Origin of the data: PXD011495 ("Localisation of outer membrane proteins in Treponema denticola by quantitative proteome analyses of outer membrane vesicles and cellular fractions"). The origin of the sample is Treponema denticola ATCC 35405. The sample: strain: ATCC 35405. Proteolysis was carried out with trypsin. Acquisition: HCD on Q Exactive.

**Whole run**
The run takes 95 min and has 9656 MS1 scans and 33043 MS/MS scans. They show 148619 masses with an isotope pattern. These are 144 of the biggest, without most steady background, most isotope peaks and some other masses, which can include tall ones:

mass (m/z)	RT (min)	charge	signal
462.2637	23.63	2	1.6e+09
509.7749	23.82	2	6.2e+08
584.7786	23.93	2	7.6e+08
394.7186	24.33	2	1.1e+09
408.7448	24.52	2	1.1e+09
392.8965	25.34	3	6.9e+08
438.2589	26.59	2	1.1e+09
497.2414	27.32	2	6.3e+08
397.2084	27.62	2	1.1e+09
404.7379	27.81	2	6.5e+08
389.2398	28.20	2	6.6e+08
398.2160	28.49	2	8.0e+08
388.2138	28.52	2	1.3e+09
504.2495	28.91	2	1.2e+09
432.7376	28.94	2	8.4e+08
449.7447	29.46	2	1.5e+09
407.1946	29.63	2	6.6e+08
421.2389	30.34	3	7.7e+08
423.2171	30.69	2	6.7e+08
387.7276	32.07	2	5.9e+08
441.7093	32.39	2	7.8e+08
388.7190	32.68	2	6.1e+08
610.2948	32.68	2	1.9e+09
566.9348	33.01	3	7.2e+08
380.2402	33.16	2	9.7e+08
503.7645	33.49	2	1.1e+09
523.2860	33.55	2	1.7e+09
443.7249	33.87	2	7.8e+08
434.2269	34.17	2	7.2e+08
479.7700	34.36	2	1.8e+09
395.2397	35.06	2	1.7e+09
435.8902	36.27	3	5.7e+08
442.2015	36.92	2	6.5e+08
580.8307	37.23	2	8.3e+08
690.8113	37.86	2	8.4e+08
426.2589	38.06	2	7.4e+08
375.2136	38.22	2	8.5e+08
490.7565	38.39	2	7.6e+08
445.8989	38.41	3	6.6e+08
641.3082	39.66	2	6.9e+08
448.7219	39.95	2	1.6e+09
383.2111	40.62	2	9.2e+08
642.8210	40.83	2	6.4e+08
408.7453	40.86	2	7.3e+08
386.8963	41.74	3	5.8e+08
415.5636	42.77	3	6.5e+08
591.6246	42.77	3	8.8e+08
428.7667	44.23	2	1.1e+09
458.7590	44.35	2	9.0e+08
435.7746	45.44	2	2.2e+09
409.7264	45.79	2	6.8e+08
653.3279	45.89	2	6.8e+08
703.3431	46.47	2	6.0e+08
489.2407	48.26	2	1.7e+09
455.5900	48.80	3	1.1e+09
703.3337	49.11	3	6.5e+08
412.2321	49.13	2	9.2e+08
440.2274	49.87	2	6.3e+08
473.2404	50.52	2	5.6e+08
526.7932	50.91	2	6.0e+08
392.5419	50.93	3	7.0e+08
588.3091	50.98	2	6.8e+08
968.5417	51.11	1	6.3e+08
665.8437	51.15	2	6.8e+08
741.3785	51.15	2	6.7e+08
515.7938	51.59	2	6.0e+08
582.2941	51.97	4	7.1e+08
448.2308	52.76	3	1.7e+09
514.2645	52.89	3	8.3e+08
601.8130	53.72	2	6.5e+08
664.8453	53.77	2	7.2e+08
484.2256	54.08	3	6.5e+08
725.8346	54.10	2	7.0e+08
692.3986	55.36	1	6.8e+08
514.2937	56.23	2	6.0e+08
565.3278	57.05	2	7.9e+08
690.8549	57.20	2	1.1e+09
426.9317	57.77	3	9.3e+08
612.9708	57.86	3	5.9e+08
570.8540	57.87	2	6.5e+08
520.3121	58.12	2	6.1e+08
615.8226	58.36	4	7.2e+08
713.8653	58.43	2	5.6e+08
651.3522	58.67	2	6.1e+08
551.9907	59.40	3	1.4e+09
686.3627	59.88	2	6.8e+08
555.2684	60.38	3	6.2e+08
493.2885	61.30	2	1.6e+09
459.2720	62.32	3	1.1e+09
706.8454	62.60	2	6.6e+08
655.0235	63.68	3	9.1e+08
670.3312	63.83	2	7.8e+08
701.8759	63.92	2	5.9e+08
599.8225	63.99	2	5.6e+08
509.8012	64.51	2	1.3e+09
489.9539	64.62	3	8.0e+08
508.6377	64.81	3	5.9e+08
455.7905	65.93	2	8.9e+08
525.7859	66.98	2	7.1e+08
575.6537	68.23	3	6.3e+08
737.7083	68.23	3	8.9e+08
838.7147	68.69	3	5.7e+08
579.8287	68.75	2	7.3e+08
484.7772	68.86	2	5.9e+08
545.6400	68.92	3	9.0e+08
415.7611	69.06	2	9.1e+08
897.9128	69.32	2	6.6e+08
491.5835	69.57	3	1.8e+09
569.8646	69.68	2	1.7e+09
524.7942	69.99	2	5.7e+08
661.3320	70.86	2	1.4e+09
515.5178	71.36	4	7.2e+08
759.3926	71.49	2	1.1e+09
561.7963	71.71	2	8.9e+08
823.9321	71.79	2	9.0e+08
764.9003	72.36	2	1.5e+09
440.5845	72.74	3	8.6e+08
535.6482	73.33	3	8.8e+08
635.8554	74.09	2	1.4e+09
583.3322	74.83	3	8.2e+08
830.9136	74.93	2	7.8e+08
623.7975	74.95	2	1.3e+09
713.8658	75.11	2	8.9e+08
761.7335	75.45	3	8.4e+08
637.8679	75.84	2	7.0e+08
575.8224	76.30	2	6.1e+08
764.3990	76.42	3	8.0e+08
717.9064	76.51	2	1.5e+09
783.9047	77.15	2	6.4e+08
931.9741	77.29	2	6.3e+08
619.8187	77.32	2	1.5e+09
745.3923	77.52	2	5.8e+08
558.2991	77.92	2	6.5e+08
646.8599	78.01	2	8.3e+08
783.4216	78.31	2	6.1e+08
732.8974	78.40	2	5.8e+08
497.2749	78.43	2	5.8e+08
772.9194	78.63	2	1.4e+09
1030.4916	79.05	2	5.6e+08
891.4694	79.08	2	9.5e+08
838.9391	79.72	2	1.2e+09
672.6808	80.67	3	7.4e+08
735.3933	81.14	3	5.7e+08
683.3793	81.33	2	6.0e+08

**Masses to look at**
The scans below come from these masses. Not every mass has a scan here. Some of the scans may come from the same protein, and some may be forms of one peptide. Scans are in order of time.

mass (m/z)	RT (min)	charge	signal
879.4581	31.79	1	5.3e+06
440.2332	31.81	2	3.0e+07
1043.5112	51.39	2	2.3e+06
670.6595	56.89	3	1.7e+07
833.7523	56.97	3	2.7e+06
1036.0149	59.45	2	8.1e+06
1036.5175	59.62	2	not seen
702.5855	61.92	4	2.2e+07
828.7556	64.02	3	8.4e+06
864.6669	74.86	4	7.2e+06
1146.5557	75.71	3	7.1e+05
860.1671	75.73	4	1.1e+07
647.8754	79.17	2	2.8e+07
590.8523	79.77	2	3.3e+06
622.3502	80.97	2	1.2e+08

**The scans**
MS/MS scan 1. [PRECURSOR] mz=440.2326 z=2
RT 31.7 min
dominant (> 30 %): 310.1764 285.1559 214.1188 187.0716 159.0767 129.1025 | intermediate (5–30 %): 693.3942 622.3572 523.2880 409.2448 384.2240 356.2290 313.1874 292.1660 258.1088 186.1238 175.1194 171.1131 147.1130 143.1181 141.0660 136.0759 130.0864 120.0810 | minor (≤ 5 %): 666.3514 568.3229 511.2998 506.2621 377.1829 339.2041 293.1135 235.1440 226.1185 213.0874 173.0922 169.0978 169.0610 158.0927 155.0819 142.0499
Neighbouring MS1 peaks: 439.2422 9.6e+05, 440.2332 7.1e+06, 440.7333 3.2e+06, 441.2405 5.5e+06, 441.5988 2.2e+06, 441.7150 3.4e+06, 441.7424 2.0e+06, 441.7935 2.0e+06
Best match: DAAVNVYK
How sure: high
Ion assignments: 147.1130 (y1), 310.1764 (y2), 409.2448 (y3), 523.2880 (y4), 622.3572 (y5), 693.3942 (y6), 187.0716 (b2), 258.1088 (b3), 129.1025 (y1-H2O), 130.0864 (y1-NH3), 292.1660 (y2-H2O), 506.2621 (y4-NH3), 169.0610 (b2-H2O), 159.0767 (a2), 143.1181 (internal AV-CO), 171.1131 (internal AV), 186.1238 (internal VN-CO), 214.1188 (internal VN), 285.1559 (internal AVN), 313.1874 (internal VNV), 377.1829 (internal NVY), 384.2240 (internal AVNV), 136.0759 (imm. Y)

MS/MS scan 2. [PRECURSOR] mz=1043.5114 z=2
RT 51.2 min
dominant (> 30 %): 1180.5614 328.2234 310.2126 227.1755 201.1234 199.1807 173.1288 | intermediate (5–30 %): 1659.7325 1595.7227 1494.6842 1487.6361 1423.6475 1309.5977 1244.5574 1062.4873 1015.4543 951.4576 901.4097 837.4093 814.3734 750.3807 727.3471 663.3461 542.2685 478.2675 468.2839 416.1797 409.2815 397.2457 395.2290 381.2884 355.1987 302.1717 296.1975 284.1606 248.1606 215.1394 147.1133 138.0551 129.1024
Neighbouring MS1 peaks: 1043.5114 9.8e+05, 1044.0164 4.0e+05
Best match: LLTVTANETQNSSGQM[+15.9949]FTK
How sure: high
Ion assignments: 147.1133 (y1), 248.1606 (y2), 395.2290 (y3), 542.2685 (y4), 727.3471 (y6), 814.3734 (y7), 901.4097 (y8), 1015.4543 (y9), 1244.5574 (y11), 1487.6361 (y13), 1659.7325 (y15), 227.1755 (b2), 328.2234 (b3), 129.1024 (y1-H2O), 478.2675 (y4-CH4SO), 663.3461 (y6-CH4SO), 750.3807 (y7-CH4SO), 837.4093 (y8-CH4SO), 951.4576 (y9-CH4SO), 1180.5614 (y11-CH4SO), 1309.5977 (y12-CH4SO), 1423.6475 (y13-CH4SO), 1494.6842 (y14-CH4SO), 1595.7227 (y15-CH4SO), 310.2126 (b3-H2O), 409.2815 (b4-H2O), 199.1807 (a2), 173.1288 (internal TV-CO), 201.1234 (internal TV), 215.1394 (internal LT), 284.1606 (internal TVT-H2O), 302.1717 (internal TVT), 416.1797 (internal TANE)

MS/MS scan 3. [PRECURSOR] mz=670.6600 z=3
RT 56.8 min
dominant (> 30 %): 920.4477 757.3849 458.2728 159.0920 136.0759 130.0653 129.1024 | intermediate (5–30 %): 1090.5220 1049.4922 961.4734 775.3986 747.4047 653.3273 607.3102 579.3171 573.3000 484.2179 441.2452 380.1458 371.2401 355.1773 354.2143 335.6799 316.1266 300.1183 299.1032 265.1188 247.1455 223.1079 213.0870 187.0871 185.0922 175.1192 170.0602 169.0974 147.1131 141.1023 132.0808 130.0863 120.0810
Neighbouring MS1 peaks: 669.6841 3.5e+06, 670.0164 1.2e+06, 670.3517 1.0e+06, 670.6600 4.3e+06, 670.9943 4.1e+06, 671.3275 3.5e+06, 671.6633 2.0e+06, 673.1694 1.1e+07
Best match: KVSEYPAWEYSPDSPVR
How sure: high
Ion assignments: 175.1192 (y1), 371.2401 (y3), 458.2728 (y4), 573.3000 (y5), 335.6799 (y6^2+), 757.3849 (y7), 920.4477 (y8), 1049.4922 (y9), 607.3102 (b5), 775.3986 (b7), 961.4734 (b8), 1090.5220 (b9), 354.2143 (y3-NH3), 441.2452 (y4-NH3), 653.3273 (y6-NH3), 579.3171 (a5), 747.4047 (a7), 141.1023 (internal PA-CO), 169.0974 (internal PA), 185.0922 (internal SP), 213.0870 (internal PD), 300.1183 (internal SPD), 355.1773 (internal PAW), 380.1458 (internal SEY), 484.2179 (internal PAWE), 136.0759 (imm. Y), 159.0920 (imm. W)

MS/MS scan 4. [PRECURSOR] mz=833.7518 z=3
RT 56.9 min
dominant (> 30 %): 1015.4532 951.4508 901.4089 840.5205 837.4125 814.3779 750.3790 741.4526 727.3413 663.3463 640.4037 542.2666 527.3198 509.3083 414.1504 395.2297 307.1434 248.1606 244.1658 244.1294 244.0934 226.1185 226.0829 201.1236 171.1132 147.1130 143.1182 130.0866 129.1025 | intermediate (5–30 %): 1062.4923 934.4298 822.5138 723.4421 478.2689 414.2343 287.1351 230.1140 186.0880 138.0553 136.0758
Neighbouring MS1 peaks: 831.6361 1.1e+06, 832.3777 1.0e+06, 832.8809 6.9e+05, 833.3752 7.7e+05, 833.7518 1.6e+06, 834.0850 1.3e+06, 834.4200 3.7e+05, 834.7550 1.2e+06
Relative to scan 2, this peptide measures about 413.23 Da heavier. The peaks in common include that scan's y1, y2, y3, y4, y6, y7, y8 and y9. Moved by the same mass: scan 2's b2 to 640.4037 (b6 here), b3 to 741.4526 (b7 here).
Best match: AVDKLLTVTANETQNSSGQM[+15.9949]FTK
How sure: high
Ion assignments: 147.1130 (y1), 248.1606 (y2), 395.2297 (y3), 542.2666 (y4), 727.3413 (y6), 814.3779 (y7), 901.4089 (y8), 1015.4532 (y9), 171.1132 (b2), 414.2343 (b4), 527.3198 (b5), 640.4037 (b6), 741.4526 (b7), 840.5205 (b8), 129.1025 (y1-H2O), 130.0866 (y1-NH3), 478.2689 (y4-CH4SO), 663.3463 (y6-CH4SO), 750.3790 (y7-CH4SO), 837.4125 (y8-CH4SO), 951.4508 (y9-CH4SO), 509.3083 (b5-H2O), 723.4421 (b7-H2O), 822.5138 (b8-H2O), 143.1182 (a2), 186.0880 (internal AN), 201.1236 (internal TV), 226.0829 (internal NE-H2O), 230.1140 (internal TQ), 244.0934 (internal NE), 244.1294 (internal DK), 287.1351 (internal TAN)

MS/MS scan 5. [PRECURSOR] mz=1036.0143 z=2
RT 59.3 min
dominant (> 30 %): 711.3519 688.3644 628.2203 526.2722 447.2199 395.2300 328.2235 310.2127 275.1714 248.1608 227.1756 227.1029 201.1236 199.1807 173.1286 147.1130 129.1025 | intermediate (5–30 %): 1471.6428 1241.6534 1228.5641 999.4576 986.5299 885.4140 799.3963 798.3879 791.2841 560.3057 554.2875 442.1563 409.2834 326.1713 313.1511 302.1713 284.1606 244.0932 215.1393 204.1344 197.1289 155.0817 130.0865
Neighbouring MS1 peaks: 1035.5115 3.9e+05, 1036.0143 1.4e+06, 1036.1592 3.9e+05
Best match: LLTVTANETQNSSGQMFTK via the M+1 peak
How sure: high
Ion assignments: 147.1130 (y1), 248.1608 (y2), 395.2300 (y3), 526.2722 (y4), 711.3519 (y6), 798.3879 (y7), 885.4140 (y8), 999.4576 (y9), 1228.5641 (y11), 1471.6428 (y13), 227.1756 (b2), 328.2235 (b3), 129.1025 (y1-H2O), 130.0865 (y1-NH3), 310.2127 (b3-H2O), 409.2834 (b4-H2O), 199.1807 (a2), 173.1286 (internal TV-CO), 197.1289 (internal LT-H2O), 201.1236 (internal TV), 215.1393 (internal LT), 244.0932 (internal NE), 284.1606 (internal TVT-H2O), 302.1713 (internal TVT), 799.3963 (y7 iso1)

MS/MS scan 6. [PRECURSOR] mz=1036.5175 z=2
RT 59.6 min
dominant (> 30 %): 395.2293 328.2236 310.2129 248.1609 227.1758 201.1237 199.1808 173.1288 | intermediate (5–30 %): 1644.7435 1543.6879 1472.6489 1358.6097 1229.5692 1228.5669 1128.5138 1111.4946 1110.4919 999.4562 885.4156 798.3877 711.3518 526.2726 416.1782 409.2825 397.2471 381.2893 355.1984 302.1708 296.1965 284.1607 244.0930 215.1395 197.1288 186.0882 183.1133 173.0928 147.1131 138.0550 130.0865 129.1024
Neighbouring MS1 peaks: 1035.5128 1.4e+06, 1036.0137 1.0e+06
Best match: LLTVTAN[+0.9840]ETQNSSGQMFTK via the M+1 peak
How sure: low
Not ruled out: LLTVTANETQ[+0.9840]NSSGQMFTK via the M+1 peak (very low); LLTVTANETQNSSGQMFTK via the M+2 peak (very low)
A deamidated peptide is hard to tell from a heavier isotope of the unmodified one.
Ion assignments, assuming the first: 147.1131 (y1), 248.1609 (y2), 395.2293 (y3), 526.2726 (y4), 711.3518 (y6), 798.3877 (y7), 885.4156 (y8), 999.4562 (y9), 1228.5669 (y11), 1472.6489 (y13), 1543.6879 (y14), 227.1758 (b2), 328.2236 (b3), 129.1024 (y1-H2O), 130.0865 (y1-NH3), 1110.4919 (y10-NH3), 310.2129 (b3-H2O), 409.2825 (b4-H2O), 199.1808 (a2), 173.0928 (internal TA), 173.1288 (internal TV-CO), 183.1133 (internal TV-H2O), 186.0882 (internal GQ), 197.1288 (internal LT-H2O), 201.1237 (internal TV), 215.1395 (internal LT), 284.1607 (internal TVT-H2O), 302.1708 (internal TVT), 1111.4946 (y10-NH3 iso1), 1229.5692 (y11 iso1)

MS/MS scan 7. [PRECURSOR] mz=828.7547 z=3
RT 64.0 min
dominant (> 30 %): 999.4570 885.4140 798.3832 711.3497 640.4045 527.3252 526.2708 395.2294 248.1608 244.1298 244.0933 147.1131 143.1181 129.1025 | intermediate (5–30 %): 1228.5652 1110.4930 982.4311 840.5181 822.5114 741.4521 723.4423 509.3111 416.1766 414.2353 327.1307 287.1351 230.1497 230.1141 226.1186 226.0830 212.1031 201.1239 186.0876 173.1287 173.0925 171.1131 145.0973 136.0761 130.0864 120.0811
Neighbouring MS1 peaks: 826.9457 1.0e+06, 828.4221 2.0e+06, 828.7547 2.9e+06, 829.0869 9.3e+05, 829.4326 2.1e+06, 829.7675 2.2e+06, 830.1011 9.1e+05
Best match: AVDKLLTVTANETQNSSGQMFTK via the M+1 peak
How sure: high
Ion assignments: 147.1131 (y1), 248.1608 (y2), 395.2294 (y3), 526.2708 (y4), 711.3497 (y6), 798.3832 (y7), 885.4140 (y8), 999.4570 (y9), 1228.5652 (y11), 171.1131 (b2), 414.2353 (b4), 527.3252 (b5), 640.4045 (b6), 741.4521 (b7), 840.5181 (b8), 129.1025 (y1-H2O), 130.0864 (y1-NH3), 230.1497 (y2-H2O), 982.4311 (y9-NH3), 1110.4930 (y10-NH3), 509.3111 (b5-H2O), 723.4423 (b7-H2O), 822.5114 (b8-H2O), 143.1181 (a2), 145.0973 (internal TA-CO), 173.0925 (internal TA), 173.1287 (internal TV-CO), 186.0876 (internal AN), 201.1239 (internal TV), 212.1031 (internal TQ-H2O), 226.0830 (internal NE-H2O), 230.1141 (internal TQ), 244.0933 (internal NE), 244.1298 (internal DK), 287.1351 (internal TAN), 416.1766 (internal TANE), 120.0811 (imm. F)

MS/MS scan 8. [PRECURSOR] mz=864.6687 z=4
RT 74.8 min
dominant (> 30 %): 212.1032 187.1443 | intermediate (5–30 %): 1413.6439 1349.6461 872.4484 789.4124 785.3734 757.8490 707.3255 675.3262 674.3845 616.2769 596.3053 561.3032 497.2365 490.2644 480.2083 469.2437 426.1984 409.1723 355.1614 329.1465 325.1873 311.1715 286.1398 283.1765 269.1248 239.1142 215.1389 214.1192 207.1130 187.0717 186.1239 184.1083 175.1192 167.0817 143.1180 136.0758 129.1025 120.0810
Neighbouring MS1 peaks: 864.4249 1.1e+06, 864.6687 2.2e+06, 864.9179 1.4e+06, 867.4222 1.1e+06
Best match: TLPNVDAVSFGPNLYDVHTPNEHM[+15.9949]DIASVER via the M+2 peak
How sure: fairly high
Ion assignments: 175.1192 (y1), 490.2644 (y4), 561.3032 (y5), 674.3845 (y6), 789.4124 (y7), 1413.6439 (y12), 707.3255 (y12^2+), 757.8490 (y13^2+), 215.1389 (b2), 872.4484 (y8-CH4SO), 1349.6461 (y12-CH4SO), 675.3262 (y12-CH4SO^2+), 187.1443 (a2), 269.1248 (internal GPN), 286.1398 (internal VDA), 311.1715 (internal PNV), 325.1873 (internal LPN), 329.1465 (internal NVD), 426.1984 (internal PNVD), 497.2365 (internal PNVDA), 596.3053 (internal PNVDAV), 120.0810 (imm. F), 136.0758 (imm. Y)

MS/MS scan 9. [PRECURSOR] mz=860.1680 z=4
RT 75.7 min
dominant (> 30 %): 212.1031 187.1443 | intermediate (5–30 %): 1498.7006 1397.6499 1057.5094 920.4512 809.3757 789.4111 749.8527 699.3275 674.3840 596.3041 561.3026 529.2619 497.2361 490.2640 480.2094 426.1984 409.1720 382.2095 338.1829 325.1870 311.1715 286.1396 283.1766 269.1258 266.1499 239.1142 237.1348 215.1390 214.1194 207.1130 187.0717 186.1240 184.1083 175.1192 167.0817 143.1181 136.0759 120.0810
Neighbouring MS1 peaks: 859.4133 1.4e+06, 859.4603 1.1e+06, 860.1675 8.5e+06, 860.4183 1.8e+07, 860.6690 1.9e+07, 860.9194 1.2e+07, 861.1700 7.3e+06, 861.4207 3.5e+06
Best match: TLPNVDAVSFGPNLYDVHTPNEHMDIASVER
How sure: fairly high
Ion assignments: 175.1192 (y1), 490.2640 (y4), 561.3026 (y5), 674.3840 (y6), 789.4111 (y7), 920.4512 (y8), 1057.5094 (y9), 529.2619 (y9^2+), 1397.6499 (y12), 699.3275 (y12^2+), 1498.7006 (y13), 749.8527 (y13^2+), 215.1390 (b2), 809.3757 (y14-H2O^2+), 187.1443 (a2), 184.1083 (internal PN-CO), 186.1240 (internal NV-CO), 187.0717 (internal DA), 212.1031 (internal PN), 214.1194 (internal NV), 237.1348 (internal VH), 239.1142 (internal HT), 269.1258 (internal GPN), 286.1396 (internal VDA), 311.1715 (internal PNV), 325.1870 (internal LPN), 338.1829 (internal VHT), 382.2095 (internal GPNL), 426.1984 (internal PNVD), 497.2361 (internal PNVDA), 596.3041 (internal PNVDAV), 120.0810 (imm. F), 136.0759 (imm. Y)

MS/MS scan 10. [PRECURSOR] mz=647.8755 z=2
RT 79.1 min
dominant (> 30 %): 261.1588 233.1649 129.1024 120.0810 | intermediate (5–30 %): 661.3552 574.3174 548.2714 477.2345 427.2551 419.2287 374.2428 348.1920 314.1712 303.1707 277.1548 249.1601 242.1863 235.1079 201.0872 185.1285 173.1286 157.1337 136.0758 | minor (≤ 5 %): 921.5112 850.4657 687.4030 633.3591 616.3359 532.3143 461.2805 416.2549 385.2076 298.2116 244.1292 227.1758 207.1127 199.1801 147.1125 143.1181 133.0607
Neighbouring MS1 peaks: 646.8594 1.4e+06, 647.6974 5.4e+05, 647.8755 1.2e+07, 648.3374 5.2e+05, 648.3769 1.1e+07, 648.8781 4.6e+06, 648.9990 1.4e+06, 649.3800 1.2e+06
Best match: FLLAYLAELKN
How sure: high
Ion assignments: 133.0607 (y1), 574.3174 (y5), 687.4030 (y6), 850.4657 (y7), 261.1588 (b2), 374.2428 (b3), 921.5112 (b8), 244.1292 (y2-NH3), 233.1649 (a2), 157.1337 (internal LA-CO), 185.1285 (internal LA), 199.1801 (internal LL-CO), 201.0872 (internal AE), 207.1127 (internal AY-CO), 227.1758 (internal LL), 235.1079 (internal AY), 242.1863 (internal LK), 249.1601 (internal YL-CO), 277.1548 (internal YL), 298.2116 (internal LLA), 314.1712 (internal LAE), 348.1920 (internal LAY), 419.2287 (internal AYLA), 427.2551 (internal LAEL), 477.2345 (internal YLAE), 120.0810 (imm. F), 136.0758 (imm. Y)

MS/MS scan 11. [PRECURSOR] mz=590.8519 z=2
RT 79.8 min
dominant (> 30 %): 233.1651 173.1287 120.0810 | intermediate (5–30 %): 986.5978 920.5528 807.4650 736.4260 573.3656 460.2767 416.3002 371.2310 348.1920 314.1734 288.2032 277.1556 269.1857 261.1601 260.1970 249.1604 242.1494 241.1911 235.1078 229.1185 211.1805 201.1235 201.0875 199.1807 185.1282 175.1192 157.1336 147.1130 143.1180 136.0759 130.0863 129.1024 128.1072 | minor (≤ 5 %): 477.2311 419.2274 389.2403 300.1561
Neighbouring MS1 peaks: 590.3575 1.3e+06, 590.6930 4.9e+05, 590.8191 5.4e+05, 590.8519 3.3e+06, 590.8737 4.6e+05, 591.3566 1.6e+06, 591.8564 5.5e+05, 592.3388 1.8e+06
Against scan 10, this peptide measures about 114.05 Da lighter. The peaks in common include scan 10's b2. Shifted by that mass: scan 10's y5 to 460.2767 (y4 here), y6 to 573.3656 (y5 here), y7 to 736.4260 (y6 here).
Best match: FLLAYLAELK
How sure: high
Ion assignments: 147.1130 (y1), 260.1970 (y2), 389.2403 (y3), 460.2767 (y4), 573.3656 (y5), 736.4260 (y6), 807.4650 (y7), 920.5528 (y8), 261.1601 (b2), 129.1024 (y1-H2O), 130.0863 (y1-NH3), 371.2310 (y3-H2O), 233.1651 (a2), 157.1336 (internal LA-CO), 185.1282 (internal LA), 201.0875 (internal AE), 235.1078 (internal AY), 249.1604 (internal YL-CO), 277.1556 (internal YL), 314.1734 (internal LAE), 348.1920 (internal LAY), 419.2274 (internal AYLA), 120.0810 (imm. F), 136.0759 (imm. Y)

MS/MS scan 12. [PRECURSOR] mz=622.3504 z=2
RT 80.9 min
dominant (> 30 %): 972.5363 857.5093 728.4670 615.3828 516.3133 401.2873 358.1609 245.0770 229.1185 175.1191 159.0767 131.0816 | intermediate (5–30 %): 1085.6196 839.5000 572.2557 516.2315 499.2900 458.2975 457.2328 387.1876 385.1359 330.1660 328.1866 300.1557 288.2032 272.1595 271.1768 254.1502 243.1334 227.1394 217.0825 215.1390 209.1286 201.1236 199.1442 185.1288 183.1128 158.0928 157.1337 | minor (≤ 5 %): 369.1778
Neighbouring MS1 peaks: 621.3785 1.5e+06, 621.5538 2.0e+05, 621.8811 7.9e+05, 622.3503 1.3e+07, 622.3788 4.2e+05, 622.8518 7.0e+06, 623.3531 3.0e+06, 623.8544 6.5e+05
Best match: SALDEIVDILR
How sure: high
Ion assignments: 175.1191 (y1), 288.2032 (y2), 401.2873 (y3), 516.3133 (y4), 615.3828 (y5), 728.4670 (y6), 857.5093 (y7), 972.5363 (y8), 1085.6196 (y9), 159.0767 (b2), 272.1595 (b3), 387.1876 (b4), 516.2315 (b5), 158.0928 (y1-NH3), 271.1768 (y2-NH3), 499.2900 (y4-NH3), 839.5000 (y7-H2O), 254.1502 (b3-H2O), 369.1778 (b4-H2O), 131.0816 (a2), 157.1337 (internal AL-CO), 185.1288 (internal AL), 201.1236 (internal LD-CO), 215.1390 (internal EI-CO), 217.0825 (internal DE-CO), 229.1185 (internal LD), 243.1334 (internal EI), 245.0770 (internal DE), 300.1557 (internal ALD), 328.1866 (internal IVD), 358.1609 (internal LDE), 457.2328 (internal DEIV)

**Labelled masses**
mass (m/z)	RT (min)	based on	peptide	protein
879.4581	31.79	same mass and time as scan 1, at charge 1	DAAVNVYK	Cytosol non-specific dipeptidase (Q73KJ0)
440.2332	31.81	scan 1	DAAVNVYK	Cytosol non-specific dipeptidase (Q73KJ0)
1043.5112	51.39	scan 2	LLTVTANETQNSSGQM[+15.9949]FTK	Cytosol non-specific dipeptidase (Q73KJ0)
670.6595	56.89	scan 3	KVSEYPAWEYSPDSPVR	Cytosol non-specific dipeptidase (Q73KJ0)
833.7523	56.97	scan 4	AVDKLLTVTANETQNSSGQM[+15.9949]FTK	Cytosol non-specific dipeptidase (Q73KJ0)
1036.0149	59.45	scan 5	LLTVTANETQNSSGQMFTK via the M+1 peak	Cytosol non-specific dipeptidase (Q73KJ0)
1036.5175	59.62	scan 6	LLTVTAN[+0.9840]ETQNSSGQMFTK via the M+1 peak (uncertain)	Cytosol non-specific dipeptidase (Q73KJ0)
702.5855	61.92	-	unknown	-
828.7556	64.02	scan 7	AVDKLLTVTANETQNSSGQMFTK via the M+1 peak	Cytosol non-specific dipeptidase (Q73KJ0)
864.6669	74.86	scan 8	TLPNVDAVSFGPNLYDVHTPNEHM[+15.9949]DIASVER via the M+2 peak	Cytosol non-specific dipeptidase (Q73KJ0)
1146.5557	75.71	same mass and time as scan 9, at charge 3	TLPNVDAVSFGPNLYDVHTPNEHMDIASVER	Cytosol non-specific dipeptidase (Q73KJ0)
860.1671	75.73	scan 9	TLPNVDAVSFGPNLYDVHTPNEHMDIASVER	Cytosol non-specific dipeptidase (Q73KJ0)
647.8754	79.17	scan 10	FLLAYLAELKN	Cytosol non-specific dipeptidase (Q73KJ0)
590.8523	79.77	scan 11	FLLAYLAELK	Cytosol non-specific dipeptidase (Q73KJ0)
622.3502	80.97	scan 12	SALDEIVDILR	Cytosol non-specific dipeptidase (Q73KJ0)

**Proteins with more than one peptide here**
- Scans 1, 2, 3, 4, 5, 6, 7, 8, 9, 10, 11 and 12: 8 peptides of Cytosol non-specific dipeptidase (TDE_2228, Q73KJ0). These scans cover residues 289-311, 367-377, 389-413, 437-467 and 471-481 of its 481 residues.